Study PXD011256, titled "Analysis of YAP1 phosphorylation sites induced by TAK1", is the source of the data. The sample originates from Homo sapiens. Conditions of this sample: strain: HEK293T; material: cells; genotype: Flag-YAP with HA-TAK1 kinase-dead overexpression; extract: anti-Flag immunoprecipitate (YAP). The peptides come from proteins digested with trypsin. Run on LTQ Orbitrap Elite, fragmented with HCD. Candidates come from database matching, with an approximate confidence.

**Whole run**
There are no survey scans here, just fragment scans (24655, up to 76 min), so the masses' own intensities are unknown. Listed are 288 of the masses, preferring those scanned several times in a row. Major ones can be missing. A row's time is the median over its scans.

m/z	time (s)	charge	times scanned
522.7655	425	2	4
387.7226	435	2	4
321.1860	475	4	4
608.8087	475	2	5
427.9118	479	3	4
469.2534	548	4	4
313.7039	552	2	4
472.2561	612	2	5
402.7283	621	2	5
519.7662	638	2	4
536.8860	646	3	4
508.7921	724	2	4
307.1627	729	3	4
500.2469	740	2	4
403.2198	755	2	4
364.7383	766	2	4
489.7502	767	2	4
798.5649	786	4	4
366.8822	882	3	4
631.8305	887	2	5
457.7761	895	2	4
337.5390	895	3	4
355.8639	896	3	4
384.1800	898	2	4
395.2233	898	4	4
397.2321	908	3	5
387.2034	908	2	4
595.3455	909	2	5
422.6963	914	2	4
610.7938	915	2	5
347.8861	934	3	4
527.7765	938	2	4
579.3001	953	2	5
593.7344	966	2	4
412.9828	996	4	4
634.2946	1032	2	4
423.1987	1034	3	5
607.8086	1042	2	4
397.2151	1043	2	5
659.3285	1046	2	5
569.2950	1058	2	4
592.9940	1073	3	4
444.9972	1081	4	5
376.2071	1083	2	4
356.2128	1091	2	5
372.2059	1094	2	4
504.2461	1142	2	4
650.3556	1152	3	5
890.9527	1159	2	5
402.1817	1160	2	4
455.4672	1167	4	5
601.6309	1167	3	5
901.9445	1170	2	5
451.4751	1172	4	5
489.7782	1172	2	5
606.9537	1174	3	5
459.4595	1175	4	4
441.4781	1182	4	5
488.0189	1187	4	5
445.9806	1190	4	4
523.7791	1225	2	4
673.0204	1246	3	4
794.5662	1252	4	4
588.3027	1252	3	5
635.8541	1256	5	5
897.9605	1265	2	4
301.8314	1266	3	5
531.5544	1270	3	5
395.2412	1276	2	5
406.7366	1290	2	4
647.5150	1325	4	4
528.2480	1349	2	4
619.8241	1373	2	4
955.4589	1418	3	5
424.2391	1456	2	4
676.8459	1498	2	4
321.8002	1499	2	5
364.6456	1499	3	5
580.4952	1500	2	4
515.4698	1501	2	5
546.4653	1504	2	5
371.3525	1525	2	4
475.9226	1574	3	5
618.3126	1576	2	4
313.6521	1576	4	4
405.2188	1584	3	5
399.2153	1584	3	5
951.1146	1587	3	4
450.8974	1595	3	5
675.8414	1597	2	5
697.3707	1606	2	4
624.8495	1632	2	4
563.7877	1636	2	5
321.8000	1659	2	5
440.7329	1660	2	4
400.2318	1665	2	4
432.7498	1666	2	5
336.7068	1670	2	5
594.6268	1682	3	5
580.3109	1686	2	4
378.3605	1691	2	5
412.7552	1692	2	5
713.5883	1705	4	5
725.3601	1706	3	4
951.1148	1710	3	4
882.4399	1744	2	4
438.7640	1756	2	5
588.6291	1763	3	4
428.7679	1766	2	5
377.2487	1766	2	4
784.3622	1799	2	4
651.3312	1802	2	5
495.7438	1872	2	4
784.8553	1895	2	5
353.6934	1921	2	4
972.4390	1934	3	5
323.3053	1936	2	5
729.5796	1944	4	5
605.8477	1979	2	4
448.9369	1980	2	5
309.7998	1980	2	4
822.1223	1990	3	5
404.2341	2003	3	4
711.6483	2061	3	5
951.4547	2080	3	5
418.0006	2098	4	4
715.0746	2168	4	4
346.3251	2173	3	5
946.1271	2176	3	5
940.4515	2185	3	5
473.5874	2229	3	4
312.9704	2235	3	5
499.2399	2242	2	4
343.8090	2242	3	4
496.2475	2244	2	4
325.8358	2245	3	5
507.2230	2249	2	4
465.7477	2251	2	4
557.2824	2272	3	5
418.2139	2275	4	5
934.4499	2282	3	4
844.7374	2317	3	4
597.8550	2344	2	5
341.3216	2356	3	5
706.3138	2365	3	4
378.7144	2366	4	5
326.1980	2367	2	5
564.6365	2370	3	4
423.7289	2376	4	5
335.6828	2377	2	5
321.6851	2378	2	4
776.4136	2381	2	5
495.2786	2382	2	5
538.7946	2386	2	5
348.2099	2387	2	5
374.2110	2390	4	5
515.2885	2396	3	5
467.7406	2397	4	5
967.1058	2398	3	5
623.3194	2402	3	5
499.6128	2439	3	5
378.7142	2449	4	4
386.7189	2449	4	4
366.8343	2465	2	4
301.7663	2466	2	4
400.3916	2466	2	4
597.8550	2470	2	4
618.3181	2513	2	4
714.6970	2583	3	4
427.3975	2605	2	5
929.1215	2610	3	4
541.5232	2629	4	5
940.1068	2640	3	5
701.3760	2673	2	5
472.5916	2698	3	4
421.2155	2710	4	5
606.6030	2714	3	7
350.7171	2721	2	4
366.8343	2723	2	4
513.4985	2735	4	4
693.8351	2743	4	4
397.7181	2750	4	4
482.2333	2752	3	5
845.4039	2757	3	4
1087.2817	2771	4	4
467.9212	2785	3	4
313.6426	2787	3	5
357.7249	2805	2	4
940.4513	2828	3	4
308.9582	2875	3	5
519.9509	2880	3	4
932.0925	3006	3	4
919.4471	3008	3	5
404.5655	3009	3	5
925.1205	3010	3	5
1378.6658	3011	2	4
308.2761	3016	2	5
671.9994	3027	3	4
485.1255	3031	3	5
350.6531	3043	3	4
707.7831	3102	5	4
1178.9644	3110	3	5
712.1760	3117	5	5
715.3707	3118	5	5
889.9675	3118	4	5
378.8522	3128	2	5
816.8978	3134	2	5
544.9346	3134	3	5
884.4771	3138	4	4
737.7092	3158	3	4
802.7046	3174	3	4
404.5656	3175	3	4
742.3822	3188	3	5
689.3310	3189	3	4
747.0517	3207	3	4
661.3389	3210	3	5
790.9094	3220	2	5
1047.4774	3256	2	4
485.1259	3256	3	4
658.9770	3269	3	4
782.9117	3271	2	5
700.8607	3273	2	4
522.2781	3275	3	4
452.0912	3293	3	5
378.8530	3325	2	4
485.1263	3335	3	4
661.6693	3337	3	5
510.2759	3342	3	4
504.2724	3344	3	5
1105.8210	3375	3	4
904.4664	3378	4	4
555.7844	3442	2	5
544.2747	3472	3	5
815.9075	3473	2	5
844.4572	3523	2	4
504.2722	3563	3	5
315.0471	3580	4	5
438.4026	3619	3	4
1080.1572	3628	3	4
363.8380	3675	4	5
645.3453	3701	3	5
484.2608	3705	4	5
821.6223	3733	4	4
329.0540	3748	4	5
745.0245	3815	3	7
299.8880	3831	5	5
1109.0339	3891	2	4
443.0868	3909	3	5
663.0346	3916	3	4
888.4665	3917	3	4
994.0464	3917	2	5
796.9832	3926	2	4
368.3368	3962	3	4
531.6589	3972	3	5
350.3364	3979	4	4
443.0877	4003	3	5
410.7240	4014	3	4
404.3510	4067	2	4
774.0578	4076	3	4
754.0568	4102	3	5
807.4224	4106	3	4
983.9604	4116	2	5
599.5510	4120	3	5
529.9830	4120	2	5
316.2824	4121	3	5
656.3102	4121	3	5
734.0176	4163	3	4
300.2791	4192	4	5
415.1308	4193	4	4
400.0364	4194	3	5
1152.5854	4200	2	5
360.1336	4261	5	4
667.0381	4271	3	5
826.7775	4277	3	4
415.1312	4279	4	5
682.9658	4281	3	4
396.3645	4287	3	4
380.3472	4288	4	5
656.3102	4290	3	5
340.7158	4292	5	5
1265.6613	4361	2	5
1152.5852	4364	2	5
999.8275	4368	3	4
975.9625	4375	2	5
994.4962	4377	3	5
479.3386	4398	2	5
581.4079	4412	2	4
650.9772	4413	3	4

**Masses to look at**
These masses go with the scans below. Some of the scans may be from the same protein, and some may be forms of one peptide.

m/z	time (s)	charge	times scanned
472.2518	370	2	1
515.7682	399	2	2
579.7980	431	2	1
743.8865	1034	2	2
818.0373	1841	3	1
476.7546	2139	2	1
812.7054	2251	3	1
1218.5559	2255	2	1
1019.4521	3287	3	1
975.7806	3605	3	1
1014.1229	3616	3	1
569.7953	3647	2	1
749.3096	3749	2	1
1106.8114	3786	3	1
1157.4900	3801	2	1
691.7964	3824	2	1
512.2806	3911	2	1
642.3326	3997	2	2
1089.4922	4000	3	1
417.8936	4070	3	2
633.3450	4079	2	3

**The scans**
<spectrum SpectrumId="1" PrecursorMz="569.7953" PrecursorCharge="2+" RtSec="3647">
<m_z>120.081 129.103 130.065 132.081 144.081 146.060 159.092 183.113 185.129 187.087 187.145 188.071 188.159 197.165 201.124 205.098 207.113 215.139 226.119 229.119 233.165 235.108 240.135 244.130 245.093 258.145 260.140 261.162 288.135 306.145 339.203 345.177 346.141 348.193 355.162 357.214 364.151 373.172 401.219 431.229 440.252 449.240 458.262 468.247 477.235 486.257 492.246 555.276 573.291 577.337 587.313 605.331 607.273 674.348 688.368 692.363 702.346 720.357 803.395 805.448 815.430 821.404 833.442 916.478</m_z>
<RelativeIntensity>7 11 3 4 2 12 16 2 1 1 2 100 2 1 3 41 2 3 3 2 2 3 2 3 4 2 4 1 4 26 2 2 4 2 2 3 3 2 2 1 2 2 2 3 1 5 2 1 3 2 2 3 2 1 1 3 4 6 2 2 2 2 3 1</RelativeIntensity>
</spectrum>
Peaks accounted for:
120.08	Imm-F
159.09	Imm-W
187.09	y1-H2O
201.12	a2
205.10	y1
229.12	b2
288.14	y2-H2O
306.15	y2
339.20	b3-H2O
345.18	internal KES
346.14	internal ESF-H2O
348.19	internal SFL
355.16	internal DKE-H2O
357.21	b3
364.15	internal ESF
373.17	internal DKE
401.22	y3-H2O
449.24	internal SFLT
458.26	a4
468.25	b4-H2O
477.24	internal ESFL
486.26	b4
492.25	internal KESF
555.28	b5-H2O
573.29	b5
692.36	a6
702.35	b6-H2O
720.36	b6
805.45	a7
815.43	b7-H2O
833.44	b7
916.48	b8-H2O
Candidate peptides:
#1 LDKESFLTW	99%

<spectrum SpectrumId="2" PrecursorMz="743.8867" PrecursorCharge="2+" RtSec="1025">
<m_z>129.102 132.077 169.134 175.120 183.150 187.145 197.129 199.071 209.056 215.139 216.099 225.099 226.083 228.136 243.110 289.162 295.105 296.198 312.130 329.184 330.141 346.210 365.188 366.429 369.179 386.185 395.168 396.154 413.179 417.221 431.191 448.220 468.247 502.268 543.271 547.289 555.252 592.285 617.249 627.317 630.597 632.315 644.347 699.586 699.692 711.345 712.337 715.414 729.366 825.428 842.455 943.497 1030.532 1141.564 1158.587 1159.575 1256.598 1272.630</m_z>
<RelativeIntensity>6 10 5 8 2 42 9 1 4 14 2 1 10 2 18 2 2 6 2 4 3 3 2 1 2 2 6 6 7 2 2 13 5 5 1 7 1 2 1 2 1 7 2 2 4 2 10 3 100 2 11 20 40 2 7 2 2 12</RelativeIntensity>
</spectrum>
Peaks accounted for:
175.12	y1
187.15	a2
197.13	b2-H2O
215.14	b2
216.10	internal QS
228.14	internal IN
243.11	internal NQ
289.16	y2
312.13	internal NQS-H2O
329.18	b3
330.14	internal NQS
365.19	y6²⁺
417.22	y3
431.19	internal NQST
555.25	internal PSQQN
627.32	b6-H2O
632.32	y5
711.35	y6-H2O
712.34	y6-NH3
729.37	y6
825.43	y7-NH3
842.46	y7
943.50	y8
1030.53	y9
1141.56	y10-NH3
1158.59	y10
1272.63	y11
Candidate peptides:
#1 TINQSTLPSQQNR	99%

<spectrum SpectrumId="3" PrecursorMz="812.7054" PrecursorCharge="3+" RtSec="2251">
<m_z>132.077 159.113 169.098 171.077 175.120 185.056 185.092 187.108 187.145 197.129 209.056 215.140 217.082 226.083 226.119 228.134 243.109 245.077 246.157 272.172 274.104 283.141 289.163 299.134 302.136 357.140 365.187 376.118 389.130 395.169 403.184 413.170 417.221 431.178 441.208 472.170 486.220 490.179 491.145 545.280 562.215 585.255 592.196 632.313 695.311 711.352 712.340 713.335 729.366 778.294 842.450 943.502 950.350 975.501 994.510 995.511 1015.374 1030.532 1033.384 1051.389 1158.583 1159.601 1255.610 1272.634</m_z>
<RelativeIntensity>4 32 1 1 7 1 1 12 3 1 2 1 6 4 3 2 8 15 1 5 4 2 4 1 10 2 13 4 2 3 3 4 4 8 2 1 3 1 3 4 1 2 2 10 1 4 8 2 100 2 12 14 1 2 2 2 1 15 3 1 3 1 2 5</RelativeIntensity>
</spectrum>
Relative to scan 2, this peptide measures about 949.34 Da heavier. Recurring here: that scan's y5, y6, y6²⁺, y7, y8, y9, y10 and y11.
Peaks accounted for:
159.11	a2
169.10	b2-H2O
175.12	y1
185.09	internal PS
187.11	b2
187.15	internal TI-CO
197.13	internal TI-H2O
215.14	internal TI
217.08	internal DT
228.13	internal IN
243.11	internal NQ
245.08	internal DE
274.10	internal DTG
289.16	y2
302.14	b3
365.19	y6²⁺
376.12	internal DEM
389.13	internal DTGD
403.18	a4
413.17	b4-H2O
417.22	y3
431.18	b4
441.21	internal PSQQ
491.15	internal DEMD
545.28	y4
562.22	b5
632.31	y5
711.35	y6-H2O
712.34	y6-NH3
729.37	y6
778.29	b7
842.45	y7
943.50	y8
950.35	b9
1030.53	y9
1033.38	b10-H2O
1051.39	b10
1158.58	y10
1255.61	y11-NH3
1272.63	y11
Candidate peptides:
#1 SVDEMDTGDTINQSTLPSQQNR	99%

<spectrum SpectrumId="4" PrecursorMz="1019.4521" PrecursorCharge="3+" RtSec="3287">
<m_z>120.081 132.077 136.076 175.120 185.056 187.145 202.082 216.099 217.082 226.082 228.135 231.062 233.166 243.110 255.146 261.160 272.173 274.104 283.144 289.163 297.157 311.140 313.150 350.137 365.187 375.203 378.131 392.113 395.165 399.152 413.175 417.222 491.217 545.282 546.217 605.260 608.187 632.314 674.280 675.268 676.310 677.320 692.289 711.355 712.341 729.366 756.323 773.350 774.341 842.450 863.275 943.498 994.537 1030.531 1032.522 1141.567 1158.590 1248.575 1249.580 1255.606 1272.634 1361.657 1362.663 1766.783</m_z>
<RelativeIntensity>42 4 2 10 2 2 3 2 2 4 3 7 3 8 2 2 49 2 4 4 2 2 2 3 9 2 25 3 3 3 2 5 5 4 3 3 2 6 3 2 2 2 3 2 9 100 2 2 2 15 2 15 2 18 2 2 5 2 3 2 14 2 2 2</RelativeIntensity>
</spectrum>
Against scan 3, this peptide measures about 620.24 Da heavier. Shared peaks include scan 3's y5, y6, y6²⁺, y7, y8, y9, y10 and y11.
Peaks accounted for:
120.08	Imm-F
175.12	y1
202.08	internal NS
216.10	internal QS
217.08	internal DT
228.14	internal LN
231.06	b2
233.17	internal FL-CO
243.11	internal NQ
261.16	internal FL
274.10	internal DTG
289.16	y2
313.15	internal PSQ
350.14	a3
365.19	y6²⁺
375.20	internal FLN
378.13	b3
392.11	internal DEM[+15.9949]
417.22	y3
491.22	b4
545.28	y4
605.26	b5
632.31	y5
674.28	b6-H2O
675.27	b6-NH3
692.29	b6
711.36	y6-H2O
712.34	y6-NH3
729.37	y6
773.35	b7-H2O
842.45	y7
943.50	y8
1030.53	y9
1141.57	y10-NH3
1158.59	y10
1255.61	y11-NH3
1272.63	y11
Candidate peptides:
#1 DDFLNSVDEM[+15.9949]DTGDTINQSTLPSQQNR	99%

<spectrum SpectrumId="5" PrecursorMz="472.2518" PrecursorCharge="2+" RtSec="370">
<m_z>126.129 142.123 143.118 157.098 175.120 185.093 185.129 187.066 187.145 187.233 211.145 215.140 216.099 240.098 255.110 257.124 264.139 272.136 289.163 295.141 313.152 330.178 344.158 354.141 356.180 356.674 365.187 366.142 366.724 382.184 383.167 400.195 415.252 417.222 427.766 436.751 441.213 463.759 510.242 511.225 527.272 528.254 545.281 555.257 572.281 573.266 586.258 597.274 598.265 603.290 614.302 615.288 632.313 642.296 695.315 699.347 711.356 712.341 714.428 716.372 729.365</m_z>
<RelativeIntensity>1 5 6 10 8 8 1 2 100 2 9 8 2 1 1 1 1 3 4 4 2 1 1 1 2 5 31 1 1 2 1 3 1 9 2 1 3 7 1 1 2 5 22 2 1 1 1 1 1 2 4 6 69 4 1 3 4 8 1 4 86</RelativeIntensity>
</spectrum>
Relative to scan 2, this peptide measures about 543.27 Da lighter. The peaks in common include scan 2's b2, y1, y2, y3, y5, y6 and y6²⁺.
Peaks accounted for:
157.10	internal PS-CO
175.12	y1
185.09	internal PS
187.15	a2
211.15	internal LP
215.14	b2
216.10	internal SQ
257.12	internal QQ
272.14	y2-NH3
289.16	y2
295.14	internal PSQ-H2O
313.15	internal PSQ
344.16	internal SQQ
356.18	y6-H2O²⁺
356.67	y6-NH3²⁺
365.19	y6²⁺
400.20	y3-NH3
417.22	y3
441.21	internal PSQQ
527.27	y4-H2O
528.25	y4-NH3
545.28	y4
555.26	internal PSQQN
614.30	y5-H2O
615.29	y5-NH3
632.31	y5
711.36	y6-H2O
712.34	y6-NH3
729.37	y6
Candidate peptides:
#1 TLPSQQNR	99%

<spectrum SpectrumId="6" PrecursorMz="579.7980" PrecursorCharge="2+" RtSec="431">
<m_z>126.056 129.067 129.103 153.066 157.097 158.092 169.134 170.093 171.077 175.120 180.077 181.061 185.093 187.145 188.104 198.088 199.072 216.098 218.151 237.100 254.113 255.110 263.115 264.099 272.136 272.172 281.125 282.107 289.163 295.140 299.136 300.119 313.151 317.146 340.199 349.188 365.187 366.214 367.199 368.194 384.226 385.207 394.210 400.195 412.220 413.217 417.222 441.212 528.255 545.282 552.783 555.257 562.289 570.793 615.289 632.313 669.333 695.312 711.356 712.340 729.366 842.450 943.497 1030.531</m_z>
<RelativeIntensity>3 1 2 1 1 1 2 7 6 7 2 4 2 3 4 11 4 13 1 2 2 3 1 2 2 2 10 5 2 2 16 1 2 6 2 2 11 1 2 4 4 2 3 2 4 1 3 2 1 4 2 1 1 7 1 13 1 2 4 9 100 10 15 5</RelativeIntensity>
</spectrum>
Against scan 5, this peptide measures about 215.09 Da heavier. Recurring here: that scan's y1, y2, y3, y4, y5, y6 and y6²⁺.
Peaks accounted for:
157.10	internal PS-CO
158.09	y1-NH3
175.12	y1
185.09	internal PS
188.10	a2
198.09	b2-H2O
199.07	b2-NH3
216.10	b2
272.14	y2-NH3
289.16	y2
295.14	internal PSQ-H2O
299.14	b3-H2O
300.12	b3-NH3
313.15	internal PSQ
317.15	b3
365.19	y6²⁺
400.20	y3-NH3
412.22	b4-H2O
413.22	y7-NH3²⁺
417.22	y3
441.21	internal PSQQ
528.26	y4-NH3
545.28	y4
555.26	internal PSQQN
570.79	prec-H2O²⁺
615.29	y5-NH3
632.31	y5
711.36	y6-H2O
712.34	y6-NH3
729.37	y6
842.45	y7
943.50	y8
1030.53	y9
Candidate peptides:
#1 QSTLPSQQNR	99%

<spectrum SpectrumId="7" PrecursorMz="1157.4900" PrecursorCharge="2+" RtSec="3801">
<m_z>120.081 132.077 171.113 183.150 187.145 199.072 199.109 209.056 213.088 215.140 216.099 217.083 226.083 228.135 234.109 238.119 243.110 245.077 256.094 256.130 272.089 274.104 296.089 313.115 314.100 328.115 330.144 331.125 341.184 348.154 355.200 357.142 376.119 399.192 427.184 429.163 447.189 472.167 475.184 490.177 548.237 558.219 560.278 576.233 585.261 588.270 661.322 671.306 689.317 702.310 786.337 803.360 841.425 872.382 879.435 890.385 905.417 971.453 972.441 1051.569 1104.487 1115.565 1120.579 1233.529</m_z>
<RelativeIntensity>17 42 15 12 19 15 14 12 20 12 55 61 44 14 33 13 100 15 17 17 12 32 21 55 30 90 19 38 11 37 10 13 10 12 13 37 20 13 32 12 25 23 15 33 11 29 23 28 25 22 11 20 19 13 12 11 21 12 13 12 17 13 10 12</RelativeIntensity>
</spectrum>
Peaks accounted for:
120.08	Imm-F
171.11	a2
199.11	b2
216.10	y2-H2O
217.08	y2-NH3
234.11	y2
256.09	internal DTG-H2O
274.10	internal DTG
328.12	internal PDD
330.14	y3-H2O
331.13	y3-NH3
348.15	y3
376.12	internal DEM
429.16	b4
475.18	internal PDDF
548.24	a5
558.22	b5-H2O
576.23	b5
588.27	internal PDDFL
661.32	a6
671.31	b6-H2O
689.32	b6
702.31	internal PDDFLN
786.34	b7-NH3
803.36	b7
872.38	b8-H2O
890.39	b8
971.45	b9-H2O
972.44	b9-NH3
1104.49	b10
1233.53	b11
Candidate peptides:
#1 TPDDFLNSVDEMDTGDTINQS	99%

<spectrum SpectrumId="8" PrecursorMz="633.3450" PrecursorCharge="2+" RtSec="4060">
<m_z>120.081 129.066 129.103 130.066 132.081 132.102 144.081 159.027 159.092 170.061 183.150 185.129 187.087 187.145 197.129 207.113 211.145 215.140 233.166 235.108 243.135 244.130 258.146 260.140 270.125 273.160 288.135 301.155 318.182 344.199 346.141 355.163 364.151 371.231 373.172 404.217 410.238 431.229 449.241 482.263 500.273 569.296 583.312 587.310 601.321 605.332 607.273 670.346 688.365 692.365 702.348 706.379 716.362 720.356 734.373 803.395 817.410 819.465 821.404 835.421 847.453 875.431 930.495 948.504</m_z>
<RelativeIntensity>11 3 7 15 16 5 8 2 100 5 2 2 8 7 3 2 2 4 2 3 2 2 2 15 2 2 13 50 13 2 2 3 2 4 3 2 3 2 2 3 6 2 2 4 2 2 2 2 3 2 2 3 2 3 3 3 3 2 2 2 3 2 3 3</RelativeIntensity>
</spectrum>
Peaks accounted for: none made
Candidate peptides: not identified

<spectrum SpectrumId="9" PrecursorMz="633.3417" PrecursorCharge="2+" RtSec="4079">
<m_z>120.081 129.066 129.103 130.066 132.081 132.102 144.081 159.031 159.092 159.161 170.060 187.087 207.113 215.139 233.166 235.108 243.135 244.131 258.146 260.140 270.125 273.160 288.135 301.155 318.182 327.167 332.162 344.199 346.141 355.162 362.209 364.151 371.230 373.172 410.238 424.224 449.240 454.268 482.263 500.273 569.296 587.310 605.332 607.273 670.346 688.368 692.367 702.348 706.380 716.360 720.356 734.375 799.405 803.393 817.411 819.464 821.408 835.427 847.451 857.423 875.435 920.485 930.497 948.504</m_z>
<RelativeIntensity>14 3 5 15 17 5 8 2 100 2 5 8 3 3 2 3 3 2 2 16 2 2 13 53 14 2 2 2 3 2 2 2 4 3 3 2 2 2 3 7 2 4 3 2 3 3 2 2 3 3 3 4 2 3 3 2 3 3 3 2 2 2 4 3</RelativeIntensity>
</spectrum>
Peaks accounted for: none made
Candidate peptides: no peptide assigned

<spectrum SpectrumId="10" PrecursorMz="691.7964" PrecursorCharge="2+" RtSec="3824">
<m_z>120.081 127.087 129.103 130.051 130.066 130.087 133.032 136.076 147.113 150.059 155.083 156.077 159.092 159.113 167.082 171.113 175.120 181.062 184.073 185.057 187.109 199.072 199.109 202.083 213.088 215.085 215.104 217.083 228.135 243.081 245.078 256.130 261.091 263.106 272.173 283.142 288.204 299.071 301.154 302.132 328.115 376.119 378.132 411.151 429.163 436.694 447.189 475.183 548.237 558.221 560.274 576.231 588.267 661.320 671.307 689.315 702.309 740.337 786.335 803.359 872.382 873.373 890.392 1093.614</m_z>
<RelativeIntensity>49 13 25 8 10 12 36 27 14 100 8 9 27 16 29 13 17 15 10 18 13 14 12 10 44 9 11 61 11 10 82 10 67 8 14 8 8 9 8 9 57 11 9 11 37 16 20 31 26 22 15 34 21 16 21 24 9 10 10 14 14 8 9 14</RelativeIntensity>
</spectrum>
Relative to scan 7, the neutral mass is about 931.39 Da lighter. Shared peaks include that scan's b2, b4, b5, b6, b7 and b8.
Peaks accounted for:
120.08	Imm-F
150.06	y1
171.11	a2
199.11	b2
261.09	y2-H2O
283.14	internal NSV-H2O
301.15	internal NSV
328.12	internal PDD
376.12	y3-H2O
378.13	internal DDF
411.15	b4-H2O
429.16	b4
475.18	y4-H2O
548.24	a5
558.22	b5-H2O
576.23	b5
588.27	internal PDDFL
661.32	a6
671.31	b6-H2O
689.32	b6
702.31	internal PDDFLN
786.34	b7-NH3
803.36	b7
872.38	b8-H2O
873.37	b8-NH3
890.39	b8
Candidate peptides:
#1 TPDDFLNSVDEM	99%

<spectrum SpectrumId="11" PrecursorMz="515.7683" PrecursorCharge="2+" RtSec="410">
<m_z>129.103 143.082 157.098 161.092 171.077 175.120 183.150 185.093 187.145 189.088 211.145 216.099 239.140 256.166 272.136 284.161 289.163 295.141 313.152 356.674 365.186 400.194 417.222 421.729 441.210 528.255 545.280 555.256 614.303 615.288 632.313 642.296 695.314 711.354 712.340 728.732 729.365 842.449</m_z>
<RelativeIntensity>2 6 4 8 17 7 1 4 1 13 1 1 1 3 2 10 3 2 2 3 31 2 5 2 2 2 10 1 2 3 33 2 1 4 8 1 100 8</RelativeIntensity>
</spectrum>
Relative to scan 5, this peptide measures about 87.03 Da heavier. Recurring here: that scan's y1, y2, y3, y4, y5, y6 and y6²⁺.
Peaks accounted for:
157.10	internal PS-CO
161.09	a2
171.08	b2-H2O
175.12	y1
183.15	internal LP-CO
185.09	internal PS
189.09	b2
211.15	internal LP
216.10	internal SQ
272.14	y2-NH3
284.16	b3-H2O
289.16	y2
295.14	internal PSQ-H2O
313.15	internal PSQ
356.67	y6-NH3²⁺
365.19	y6²⁺
400.19	y3-NH3
417.22	y3
421.73	y7²⁺
441.21	internal PSQQ
528.26	y4-NH3
545.28	y4
555.26	internal PSQQN
615.29	y5-NH3
632.31	y5
711.35	y6-H2O
712.34	y6-NH3
729.37	y6
842.45	y7
Candidate peptides:
#1 STLPSQQNR	99%

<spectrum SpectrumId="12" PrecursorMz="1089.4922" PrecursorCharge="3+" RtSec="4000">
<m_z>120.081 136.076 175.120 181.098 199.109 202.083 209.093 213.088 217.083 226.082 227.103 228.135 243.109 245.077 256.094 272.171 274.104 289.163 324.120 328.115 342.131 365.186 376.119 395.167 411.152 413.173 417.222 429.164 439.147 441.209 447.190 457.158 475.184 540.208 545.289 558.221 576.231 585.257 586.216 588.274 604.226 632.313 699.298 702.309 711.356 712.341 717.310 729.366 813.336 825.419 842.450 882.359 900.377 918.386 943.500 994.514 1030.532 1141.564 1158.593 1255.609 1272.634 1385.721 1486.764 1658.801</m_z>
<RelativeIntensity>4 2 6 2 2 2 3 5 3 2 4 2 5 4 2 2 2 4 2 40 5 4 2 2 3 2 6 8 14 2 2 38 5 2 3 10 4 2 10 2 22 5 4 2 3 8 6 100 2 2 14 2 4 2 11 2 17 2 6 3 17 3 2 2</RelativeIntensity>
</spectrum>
Compared with scan 3, the neutral mass is about 830.36 Da heavier. Shared peaks include scan 3's y5, y6, y6²⁺, y7, y8, y9, y10 and y11.
Peaks accounted for:
120.08	Imm-F
175.12	y1
199.11	a2
202.08	internal NS
209.09	b2-H2O
213.09	internal PD
217.08	internal DT
227.10	b2
228.14	internal LN
243.11	internal NQ
245.08	internal DE
256.09	internal DTG-H2O
274.10	internal DTG
289.16	y2
324.12	b3-H2O
328.12	internal PDD
342.13	b3
365.19	y6²⁺
376.12	internal DEM
417.22	y3
429.16	a4
439.15	b4-H2O
441.21	internal PSQQ
457.16	b4
475.18	internal PDDF
576.23	a5
586.22	b5-H2O
604.23	b5
632.31	y5
699.30	b6-H2O
702.31	internal PDDFLN
711.36	y6-H2O
712.34	y6-NH3
717.31	b6
729.37	y6
813.34	b7-H2O
825.42	y7-NH3
842.45	y7
900.38	b8-H2O
918.39	b8
943.50	y8
1030.53	y9
1141.56	y10-NH3
1158.59	y10
1255.61	y11-NH3
1272.63	y11
1385.72	y12
1486.76	y13
1658.80	y15
Candidate peptides:
#1 [+27.9949]-TPDDFLNSVDEMDTGDTINQSTLPSQQNR	85%
#2 something unlisted	15%

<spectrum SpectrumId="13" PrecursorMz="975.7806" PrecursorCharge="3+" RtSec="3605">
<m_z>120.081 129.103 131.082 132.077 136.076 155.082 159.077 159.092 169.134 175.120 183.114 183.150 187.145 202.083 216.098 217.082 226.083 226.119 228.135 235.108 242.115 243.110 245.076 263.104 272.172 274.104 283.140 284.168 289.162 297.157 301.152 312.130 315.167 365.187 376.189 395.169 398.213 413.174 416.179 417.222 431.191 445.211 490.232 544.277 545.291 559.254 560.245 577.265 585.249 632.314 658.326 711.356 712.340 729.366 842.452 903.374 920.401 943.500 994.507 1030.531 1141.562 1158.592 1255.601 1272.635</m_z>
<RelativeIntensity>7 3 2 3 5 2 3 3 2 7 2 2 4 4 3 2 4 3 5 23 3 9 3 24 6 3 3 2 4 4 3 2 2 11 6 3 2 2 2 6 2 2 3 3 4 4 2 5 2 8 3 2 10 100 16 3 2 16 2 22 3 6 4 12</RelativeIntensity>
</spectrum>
Relative to scan 3, the neutral mass is about 489.23 Da heavier. Recurring here: that scan's y5, y6, y6²⁺, y7, y8, y9, y10 and y11. Shifted by that mass: scan 3's b4 to 920.40 (b8 here).
Peaks accounted for:
120.08	Imm-F
131.08	internal TG-CO
159.08	internal TG
175.12	y1
202.08	internal NS
216.10	internal QS
217.08	internal DT
228.14	internal LN
235.11	a2
243.11	internal NQ
245.08	internal DE
263.10	b2
274.10	internal DTG
283.14	internal NSV-H2O
289.16	y2
297.16	internal LNS-H2O
301.15	internal NSV
315.17	internal LNS
365.19	y6²⁺
376.19	b3
416.18	internal NSVD
417.22	y3
431.19	internal NQST
490.23	b4
559.25	b5-H2O
577.27	b5
632.31	y5
658.33	b6-H2O
711.36	y6-H2O
712.34	y6-NH3
729.37	y6
842.45	y7
903.37	b8-NH3
920.40	b8
943.50	y8
1030.53	y9
1141.56	y10-NH3
1158.59	y10
1255.60	y11-NH3
1272.64	y11
Candidate peptides:
#1 DFLNSVDEMDTGDTINQSTLPSQQNR	99%

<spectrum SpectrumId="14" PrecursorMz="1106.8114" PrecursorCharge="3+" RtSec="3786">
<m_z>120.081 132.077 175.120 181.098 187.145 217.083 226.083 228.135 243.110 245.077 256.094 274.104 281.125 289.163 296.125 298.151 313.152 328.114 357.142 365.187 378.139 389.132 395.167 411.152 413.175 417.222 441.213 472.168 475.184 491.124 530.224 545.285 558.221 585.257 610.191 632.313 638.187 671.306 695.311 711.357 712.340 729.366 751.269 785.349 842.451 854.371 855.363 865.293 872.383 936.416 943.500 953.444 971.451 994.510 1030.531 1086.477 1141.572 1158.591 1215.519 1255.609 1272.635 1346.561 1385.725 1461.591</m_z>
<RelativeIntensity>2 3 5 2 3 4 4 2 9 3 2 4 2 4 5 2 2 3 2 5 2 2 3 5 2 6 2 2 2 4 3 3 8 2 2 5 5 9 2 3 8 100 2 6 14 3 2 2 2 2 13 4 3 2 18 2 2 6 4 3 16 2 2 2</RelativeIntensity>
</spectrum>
Compared with scan 12, the neutral mass is about 51.96 Da heavier. Shared peaks include that scan's y6, y6²⁺, y7, y8, y9, y10, y11 and y12.
Peaks accounted for:
120.08	Imm-F
175.12	y1
181.10	b2-H3PO4
217.08	internal DT
228.14	internal LN
243.11	internal NQ
245.08	internal DE
256.09	internal DTG-H2O
274.10	internal DTG
289.16	y2
296.13	b3-H3PO4
313.15	internal PSQ
328.11	internal PDD
365.19	y6²⁺
389.13	internal DTGD
411.15	b4-H3PO4
417.22	y3
441.21	internal PSQQ
475.18	internal PDDF
491.12	b4-H2O
545.29	y4
558.22	b5-H3PO4
632.31	y5
638.19	b5-H2O
671.31	b6-H3PO4
711.36	y6-H2O
712.34	y6-NH3
729.37	y6
751.27	b6-H2O
785.35	b7-H3PO4
842.45	y7
872.38	b8-H3PO4
943.50	y8
971.45	b9-H3PO4
1030.53	y9
1086.48	b10-H3PO4
1141.57	y10-NH3
1158.59	y10
1215.52	b11-H3PO4
1255.61	y11-NH3
1272.64	y11
1346.56	b12-H3PO4
1385.73	y12
1461.59	b13-H3PO4
Candidate peptides:
#1 T[+79.9663]PDDFLNSVDEMDTGDTINQSTLPSQQNR	90%

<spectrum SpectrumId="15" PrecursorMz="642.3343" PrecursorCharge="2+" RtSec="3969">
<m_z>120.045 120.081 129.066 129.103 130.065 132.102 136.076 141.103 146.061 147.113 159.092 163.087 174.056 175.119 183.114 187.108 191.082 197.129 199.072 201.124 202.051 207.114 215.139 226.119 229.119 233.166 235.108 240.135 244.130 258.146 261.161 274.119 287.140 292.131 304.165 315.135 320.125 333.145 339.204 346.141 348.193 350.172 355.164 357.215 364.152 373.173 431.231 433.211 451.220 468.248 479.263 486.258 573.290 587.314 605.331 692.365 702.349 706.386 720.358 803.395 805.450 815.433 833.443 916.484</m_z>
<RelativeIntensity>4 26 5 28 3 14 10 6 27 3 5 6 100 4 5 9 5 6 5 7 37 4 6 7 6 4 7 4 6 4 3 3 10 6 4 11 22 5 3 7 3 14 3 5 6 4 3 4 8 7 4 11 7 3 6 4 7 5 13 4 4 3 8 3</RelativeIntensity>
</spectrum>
Compared with scan 1, the neutral mass is about 145.08 Da heavier. Recurring here: that scan's b2, b3, b4, b5, b6 and b7. Shifted by that mass: scan 1's y1 to 350.17 (y2 here), y2 to 451.22 (y3 here).
Peaks accounted for:
120.08	Imm-F
132.10	y1
159.09	Imm-W
201.12	a2
229.12	b2
339.20	b3-H2O
346.14	internal ESF-H2O
348.19	internal SFL
350.17	y2
355.16	internal DKE-H2O
357.22	b3
364.15	internal ESF
373.17	internal DKE
433.21	y3-H2O
451.22	y3
468.25	b4-H2O
486.26	b4
573.29	b5
692.37	a6
702.35	b6-H2O
720.36	b6
805.45	a7
815.43	b7-H2O
833.44	b7
916.48	b8-H2O
Candidate peptides:
#1 LDKESFLTW[+31.9898]L	90%

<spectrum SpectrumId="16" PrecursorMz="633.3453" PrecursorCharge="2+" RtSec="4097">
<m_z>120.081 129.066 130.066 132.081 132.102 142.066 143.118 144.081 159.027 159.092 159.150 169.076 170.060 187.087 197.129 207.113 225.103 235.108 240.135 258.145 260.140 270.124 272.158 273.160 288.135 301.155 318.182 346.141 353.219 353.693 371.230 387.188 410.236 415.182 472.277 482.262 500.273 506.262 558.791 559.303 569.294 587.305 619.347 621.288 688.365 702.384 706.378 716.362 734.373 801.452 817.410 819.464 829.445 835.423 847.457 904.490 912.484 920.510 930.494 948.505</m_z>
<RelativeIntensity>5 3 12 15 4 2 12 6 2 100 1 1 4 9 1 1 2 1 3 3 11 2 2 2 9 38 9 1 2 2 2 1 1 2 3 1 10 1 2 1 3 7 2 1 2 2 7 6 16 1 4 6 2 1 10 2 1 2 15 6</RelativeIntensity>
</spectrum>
Peaks accounted for:
120.08	Imm-F
132.10	y1
159.09	Imm-W
207.11	internal SF-CO
235.11	internal SF
258.15	internal D[+14.0157]K
260.14	internal TW-CO
270.12	internal TW-H2O
288.14	internal TW
318.18	y2
353.22	b3-H2O
371.23	b3
387.19	internal D[+14.0157]KE
472.28	a4
482.26	b4-H2O
500.27	b4
558.79	b9-H2O²⁺
569.29	b5-H2O
587.31	b5
706.38	a6
716.36	b6-H2O
734.37	b6
819.46	a7
829.45	b7-H2O
847.46	b7
920.51	a8
930.49	b8-H2O
948.51	b8
Candidate peptides:
#1 LD[+14.0157]KESFLTWL	50%
#2 LDK[+14.0157]ESFLTWL	40%

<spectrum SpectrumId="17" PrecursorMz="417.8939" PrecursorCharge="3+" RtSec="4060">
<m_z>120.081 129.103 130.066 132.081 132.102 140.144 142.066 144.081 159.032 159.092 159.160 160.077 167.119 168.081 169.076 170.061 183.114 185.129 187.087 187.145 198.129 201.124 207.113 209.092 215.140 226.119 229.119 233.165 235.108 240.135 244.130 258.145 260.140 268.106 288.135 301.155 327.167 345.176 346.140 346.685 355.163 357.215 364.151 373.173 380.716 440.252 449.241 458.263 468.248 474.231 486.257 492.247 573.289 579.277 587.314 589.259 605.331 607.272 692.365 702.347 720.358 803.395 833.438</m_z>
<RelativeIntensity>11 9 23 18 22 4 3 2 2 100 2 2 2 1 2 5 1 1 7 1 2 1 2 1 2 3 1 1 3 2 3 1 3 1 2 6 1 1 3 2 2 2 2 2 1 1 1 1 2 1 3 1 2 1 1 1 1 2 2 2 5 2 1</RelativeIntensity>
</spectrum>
Against scan 15, the neutral mass is about 31.99 Da lighter. The peaks in common include that scan's b2, b3, b4, b5, b6, b7 and y1.
Peaks accounted for:
120.08	Imm-F
132.10	y1
159.09	Imm-W
187.15	internal LT-CO
201.12	a2
207.11	internal SF-CO
215.14	internal LT
229.12	b2
235.11	internal SF
240.14	internal KE-H2O
244.13	internal DK
258.15	internal KE
260.14	internal TW-CO
288.14	internal TW
327.17	internal KES-H2O
345.18	internal KES
346.14	internal ESF-H2O
355.16	internal DKE-H2O
357.22	b3
364.15	internal ESF
373.17	internal DKE
449.24	internal SFLT
458.26	a4
468.25	b4-H2O
486.26	b4
492.25	internal KESF
573.29	b5
692.37	a6
702.35	b6-H2O
720.36	b6
833.44	b7
Candidate peptides:
#1 LDKESFLTWL	99%

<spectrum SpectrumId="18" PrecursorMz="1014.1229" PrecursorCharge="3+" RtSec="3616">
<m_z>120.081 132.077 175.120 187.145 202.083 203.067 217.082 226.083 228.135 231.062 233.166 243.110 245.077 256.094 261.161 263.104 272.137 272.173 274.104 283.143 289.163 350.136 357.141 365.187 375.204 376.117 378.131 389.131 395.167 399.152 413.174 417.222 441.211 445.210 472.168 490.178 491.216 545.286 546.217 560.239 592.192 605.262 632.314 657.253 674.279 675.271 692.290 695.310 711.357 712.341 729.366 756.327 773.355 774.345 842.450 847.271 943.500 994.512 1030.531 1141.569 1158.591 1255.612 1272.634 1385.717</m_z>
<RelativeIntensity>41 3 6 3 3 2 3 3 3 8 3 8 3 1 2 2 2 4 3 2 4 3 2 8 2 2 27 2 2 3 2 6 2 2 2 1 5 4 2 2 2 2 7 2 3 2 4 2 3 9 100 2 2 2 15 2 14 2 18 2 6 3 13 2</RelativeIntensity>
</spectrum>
Compared with scan 4, this peptide measures about 15.99 Da lighter. The peaks in common include scan 4's y5, y6, y6²⁺, y7, y8, y9, y10 and y11.
Peaks accounted for:
120.08	Imm-F
175.12	y1
202.08	internal NS
203.07	a2
217.08	internal DT
228.14	internal LN
231.06	b2
233.17	internal FL-CO
243.11	internal NQ
245.08	internal DE
256.09	internal DTG-H2O
261.16	internal FL
263.10	internal DF
272.14	y2-NH3
274.10	internal DTG
289.16	y2
350.14	a3
365.19	y6²⁺
375.20	internal FLN
376.12	internal DEM
378.13	b3
389.13	internal DTGD
417.22	y3
441.21	internal PSQQ
491.22	b4
545.29	y4
605.26	b5
632.31	y5
674.28	b6-H2O
675.27	b6-NH3
692.29	b6
711.36	y6-H2O
712.34	y6-NH3
729.37	y6
773.36	b7-H2O
842.45	y7
943.50	y8
1030.53	y9
1141.57	y10-NH3
1158.59	y10
1255.61	y11-NH3
1272.63	y11
1385.72	y12
Candidate peptides:
#1 DDFLNSVDEMDTGDTINQSTLPSQQNR	99%

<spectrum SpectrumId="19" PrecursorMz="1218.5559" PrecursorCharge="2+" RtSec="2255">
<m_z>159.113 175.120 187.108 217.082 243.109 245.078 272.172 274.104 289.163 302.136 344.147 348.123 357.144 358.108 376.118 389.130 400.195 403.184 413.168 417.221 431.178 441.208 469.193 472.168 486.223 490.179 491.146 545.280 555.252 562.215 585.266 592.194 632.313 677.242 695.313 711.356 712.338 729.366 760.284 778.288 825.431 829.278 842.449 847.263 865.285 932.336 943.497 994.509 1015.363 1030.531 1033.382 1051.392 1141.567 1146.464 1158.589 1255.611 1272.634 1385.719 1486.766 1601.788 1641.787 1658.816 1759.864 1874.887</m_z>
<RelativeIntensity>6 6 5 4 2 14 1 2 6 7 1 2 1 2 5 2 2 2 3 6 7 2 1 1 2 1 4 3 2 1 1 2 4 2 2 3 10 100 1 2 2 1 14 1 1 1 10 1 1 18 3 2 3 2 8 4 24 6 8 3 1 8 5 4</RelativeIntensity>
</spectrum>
The same neutral mass as scan 3, at another charge and at about the same time. The peaks in common include scan 3's y4, y5, y6, y7, y8, y9, y10 and y11.
Peaks accounted for:
159.11	a2
175.12	y1
187.11	b2
217.08	internal DT
243.11	internal NQ
245.08	internal DE
274.10	internal DTG
289.16	y2
302.14	b3
344.15	internal VDE
348.12	internal MDT
358.11	internal DEM-H2O
376.12	internal DEM
389.13	internal DTGD
400.20	y3-NH3
403.18	a4
413.17	b4-H2O
417.22	y3
431.18	b4
441.21	internal PSQQ
491.15	internal DEMD
545.28	y4
555.25	internal PSQQN
562.22	b5
632.31	y5
677.24	b6
711.36	y6-H2O
712.34	y6-NH3
729.37	y6
760.28	b7-H2O
778.29	b7
825.43	y7-NH3
842.45	y7
932.34	b9-H2O
943.50	y8
1030.53	y9
1033.38	b10-H2O
1051.39	b10
1141.57	y10-NH3
1146.46	b11-H2O
1158.59	y10
1255.61	y11-NH3
1272.63	y11
1385.72	y12
1486.77	y13
1601.79	y14
1641.79	y15-NH3
1658.82	y15
1759.86	y16
1874.89	y17
Candidate peptides:
#1 SVDEMDTGDTINQSTLPSQQNR	99%

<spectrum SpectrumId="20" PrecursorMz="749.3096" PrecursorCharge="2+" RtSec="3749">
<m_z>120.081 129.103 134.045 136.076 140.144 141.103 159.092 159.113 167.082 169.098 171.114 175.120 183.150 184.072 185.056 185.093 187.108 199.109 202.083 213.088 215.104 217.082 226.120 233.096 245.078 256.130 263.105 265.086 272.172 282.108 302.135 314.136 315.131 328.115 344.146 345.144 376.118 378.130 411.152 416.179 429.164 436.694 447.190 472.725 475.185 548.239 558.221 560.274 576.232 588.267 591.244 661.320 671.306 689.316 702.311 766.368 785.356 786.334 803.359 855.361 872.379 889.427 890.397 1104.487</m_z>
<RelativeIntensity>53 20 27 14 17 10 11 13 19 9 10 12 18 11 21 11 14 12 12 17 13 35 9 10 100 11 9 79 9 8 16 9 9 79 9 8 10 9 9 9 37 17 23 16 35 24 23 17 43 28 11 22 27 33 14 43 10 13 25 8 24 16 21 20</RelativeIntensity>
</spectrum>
Relative to scan 10, this peptide measures about 115.03 Da heavier. Shared peaks include that scan's b2, b4, b5, b6, b7 and b8. Moved by the same mass: scan 10's y1 to 265.09 (y2 here).
Peaks accounted for:
120.08	Imm-F
134.05	y1
171.11	a2
199.11	b2
265.09	y2
302.14	internal SVD
314.14	b3
328.12	internal PDD
344.15	internal VDE
376.12	y3-H2O
378.13	internal DDF
411.15	b4-H2O
416.18	internal NSVD
429.16	b4
475.19	internal PDDF
548.24	a5
558.22	b5-H2O
576.23	b5
588.27	internal PDDFL
661.32	a6
671.31	b6-H2O
689.32	b6
702.31	internal PDDFLN
785.36	b7-H2O
786.33	b7-NH3
803.36	b7
872.38	b8-H2O
890.40	b8
1104.49	b10
Candidate peptides:
#1 TPDDFLNSVDEMD	99%

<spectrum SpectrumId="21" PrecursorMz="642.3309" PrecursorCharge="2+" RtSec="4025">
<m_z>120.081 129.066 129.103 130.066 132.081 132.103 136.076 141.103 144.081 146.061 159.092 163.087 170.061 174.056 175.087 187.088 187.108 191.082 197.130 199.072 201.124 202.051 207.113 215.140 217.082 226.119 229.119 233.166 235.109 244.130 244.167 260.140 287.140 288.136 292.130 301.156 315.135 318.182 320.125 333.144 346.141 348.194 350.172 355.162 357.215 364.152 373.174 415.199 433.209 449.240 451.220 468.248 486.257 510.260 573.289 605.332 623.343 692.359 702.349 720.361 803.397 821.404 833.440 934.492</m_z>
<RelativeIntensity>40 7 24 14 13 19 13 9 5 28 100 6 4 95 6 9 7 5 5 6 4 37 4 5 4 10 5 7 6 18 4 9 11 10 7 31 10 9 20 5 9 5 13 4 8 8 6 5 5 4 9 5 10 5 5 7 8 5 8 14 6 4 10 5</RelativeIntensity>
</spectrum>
Same precursor as scan 15. Recurring here: that scan's b3, b4, b5, b6, b7, y1, y2 and y3.
Peaks accounted for:
120.08	Imm-F
132.10	y1
159.09	Imm-W
201.12	a2
229.12	b2
346.14	internal ESF-H2O
348.19	internal SFL
350.17	y2
355.16	internal DKE-H2O
357.22	b3
364.15	internal ESF
373.17	internal DKE
433.21	y3-H2O
449.24	internal SFLT
451.22	y3
468.25	b4-H2O
486.26	b4
573.29	b5
692.36	a6
702.35	b6-H2O
720.36	b6
833.44	b7
934.49	b8
Candidate peptides:
#1 LDKESFLTW[+31.9898]L	90%

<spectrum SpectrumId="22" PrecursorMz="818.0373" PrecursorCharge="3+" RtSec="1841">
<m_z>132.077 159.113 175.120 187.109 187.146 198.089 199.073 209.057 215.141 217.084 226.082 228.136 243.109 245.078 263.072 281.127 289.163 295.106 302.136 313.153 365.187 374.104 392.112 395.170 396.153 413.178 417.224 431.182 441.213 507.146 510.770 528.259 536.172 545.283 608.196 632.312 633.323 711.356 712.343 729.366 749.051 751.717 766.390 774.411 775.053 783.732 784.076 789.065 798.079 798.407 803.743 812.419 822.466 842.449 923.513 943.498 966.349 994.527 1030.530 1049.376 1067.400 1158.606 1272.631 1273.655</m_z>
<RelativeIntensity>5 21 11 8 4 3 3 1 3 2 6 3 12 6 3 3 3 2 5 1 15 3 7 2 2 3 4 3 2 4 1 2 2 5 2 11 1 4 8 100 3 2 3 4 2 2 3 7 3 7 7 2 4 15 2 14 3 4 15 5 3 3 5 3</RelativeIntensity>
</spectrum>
Against scan 19, this peptide measures about 15.99 Da heavier. Recurring here: scan 19's y4, y5, y6, y7, y8, y9, y10 and y11. Moved by the same mass: scan 19's b10 to 1067.40.
Peaks accounted for:
159.11	a2
175.12	y1
187.11	b2
187.15	internal TI-CO
199.07	internal DT-H2O
215.14	internal TI
217.08	internal DT
228.14	internal IN
243.11	internal NQ
245.08	internal DE
263.07	internal M[+15.9949]D
289.16	y2
302.14	b3
313.15	internal PSQ
365.19	y6²⁺
374.10	internal DEM[+15.9949]-H2O
392.11	internal DEM[+15.9949]
417.22	y3
431.18	b4
441.21	internal PSQQ
528.26	y4-NH3
545.28	y4
632.31	y5
711.36	y6-H2O
712.34	y6-NH3
729.37	y6
842.45	y7
943.50	y8
966.35	b9
1030.53	y9
1049.38	b10-H2O
1067.40	b10
1158.61	y10
1272.63	y11
Candidate peptides:
#1 SVDEM[+15.9949]DTGDTINQSTLPSQQNR	99%

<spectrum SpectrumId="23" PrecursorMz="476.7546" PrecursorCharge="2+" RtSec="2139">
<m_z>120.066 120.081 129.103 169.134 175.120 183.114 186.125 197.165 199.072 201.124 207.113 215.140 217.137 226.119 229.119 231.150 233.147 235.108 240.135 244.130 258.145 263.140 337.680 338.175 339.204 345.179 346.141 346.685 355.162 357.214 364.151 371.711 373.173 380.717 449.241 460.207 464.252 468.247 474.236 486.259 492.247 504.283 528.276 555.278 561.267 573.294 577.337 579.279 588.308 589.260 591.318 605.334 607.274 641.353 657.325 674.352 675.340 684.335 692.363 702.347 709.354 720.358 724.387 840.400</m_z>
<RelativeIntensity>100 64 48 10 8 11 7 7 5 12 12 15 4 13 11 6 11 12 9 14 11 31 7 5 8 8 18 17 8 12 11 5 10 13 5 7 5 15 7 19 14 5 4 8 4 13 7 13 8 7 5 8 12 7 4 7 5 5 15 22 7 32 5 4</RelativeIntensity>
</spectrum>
Relative to scan 1, the neutral mass is about 186.08 Da lighter. The peaks in common include that scan's b2, b3, b4, b5 and b6. Moved by the same mass: that scan's y2 to 120.07 (y1 here).
Peaks accounted for:
120.07	y1
120.08	Imm-F
201.12	a2
207.11	internal SF-CO
215.14	y2-H2O
229.12	b2
233.15	y2
235.11	internal SF
240.14	internal KE-H2O
244.13	internal DK
258.15	internal KE
339.20	b3-H2O
345.18	internal KES
346.14	internal ESF-H2O
355.16	internal DKE-H2O
357.21	b3
364.15	internal ESF
373.17	internal DKE
449.24	y4-H2O
460.21	internal DKES
468.25	prec-NH3²⁺
486.26	b4
492.25	internal KESF
555.28	b5-H2O
573.29	b5
692.36	a6
702.35	b6-H2O
720.36	b6
724.39	y6
Candidate peptides:
#1 LDKESFLT	99%

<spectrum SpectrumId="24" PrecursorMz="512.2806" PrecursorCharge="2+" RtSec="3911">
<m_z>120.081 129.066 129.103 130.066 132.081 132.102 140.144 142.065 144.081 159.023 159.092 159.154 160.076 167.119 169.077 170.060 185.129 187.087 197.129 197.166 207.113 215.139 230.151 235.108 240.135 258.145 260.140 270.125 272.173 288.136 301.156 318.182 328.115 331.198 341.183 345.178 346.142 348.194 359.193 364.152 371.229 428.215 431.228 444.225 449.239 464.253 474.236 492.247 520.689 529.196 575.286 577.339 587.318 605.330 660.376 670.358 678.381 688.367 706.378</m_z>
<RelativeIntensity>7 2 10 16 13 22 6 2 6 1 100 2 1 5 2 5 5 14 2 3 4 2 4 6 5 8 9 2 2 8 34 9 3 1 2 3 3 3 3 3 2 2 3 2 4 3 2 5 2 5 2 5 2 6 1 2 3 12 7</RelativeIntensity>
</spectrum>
Compared with scan 17, the neutral mass is about 228.11 Da lighter. Recurring here: scan 17's y1. Moved by the same mass: that scan's b4 to 258.15 (b2 here), b5 to 345.18 (b3 here), b6 to 492.25 (b4 here), b7 to 605.33 (b5 here).
Peaks accounted for:
120.08	Imm-F
132.10	y1
159.09	Imm-W
197.13	internal LT-H2O
207.11	internal SF-CO
215.14	internal LT
230.15	a2
235.11	internal SF
240.14	b2-H2O
258.15	b2
260.14	internal TW-CO
270.13	internal TW-H2O
288.14	internal TW
318.18	y2
345.18	b3
346.14	internal ESF-H2O
348.19	internal SFL
364.15	internal ESF
449.24	internal SFLT
464.25	a4
474.24	b4-H2O
492.25	b4
577.34	a5
587.32	b5-H2O
605.33	b5
678.38	a6
688.37	b6-H2O
706.38	b6
Candidate peptides:
#1 KESFLTWL	99%

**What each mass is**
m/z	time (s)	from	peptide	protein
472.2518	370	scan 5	TLPSQQNR	YAP1
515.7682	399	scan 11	STLPSQQNR	YAP1
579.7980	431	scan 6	QSTLPSQQNR	YAP1
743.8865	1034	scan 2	TINQSTLPSQQNR	YAP1
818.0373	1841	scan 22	SVDEM[+15.9949]DTGDTINQSTLPSQQNR	YAP1
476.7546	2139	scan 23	LDKESFLT	YAP1
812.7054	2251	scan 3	SVDEMDTGDTINQSTLPSQQNR	YAP1
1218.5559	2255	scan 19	SVDEMDTGDTINQSTLPSQQNR	YAP1
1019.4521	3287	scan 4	DDFLNSVDEM[+15.9949]DTGDTINQSTLPSQQNR	YAP1
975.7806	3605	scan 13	DFLNSVDEMDTGDTINQSTLPSQQNR	YAP1
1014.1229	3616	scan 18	DDFLNSVDEMDTGDTINQSTLPSQQNR	YAP1
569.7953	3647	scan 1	LDKESFLTW	YAP1
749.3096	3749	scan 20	TPDDFLNSVDEMD	YAP1
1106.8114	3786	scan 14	T[+79.9663]PDDFLNSVDEMDTGDTINQSTLPSQQNR	YAP1
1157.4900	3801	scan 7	TPDDFLNSVDEMDTGDTINQS	YAP1
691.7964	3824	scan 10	TPDDFLNSVDEM	YAP1
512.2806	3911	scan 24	KESFLTWL	YAP1
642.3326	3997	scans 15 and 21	LDKESFLTW[+31.9898]L	YAP1
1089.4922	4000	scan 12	[+27.9949]-TPDDFLNSVDEMDTGDTINQSTLPSQQNR	YAP1
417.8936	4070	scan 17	LDKESFLTWL	YAP1
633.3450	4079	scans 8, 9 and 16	LD[+14.0157]KESFLTWL (site uncertain)	YAP1

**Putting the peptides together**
- Scans 1, 2, 3, 4, 5, 6, 7, 10, 11, 12, 13, 14, 15, 16, 17, 18, 19, 20, 21, 22, 23 and 24: 15 peptides of Transcriptional coactivator YAP1 (YAP1, P46937). These scans cover residues 412-440 and 495-504 of its 504 residues.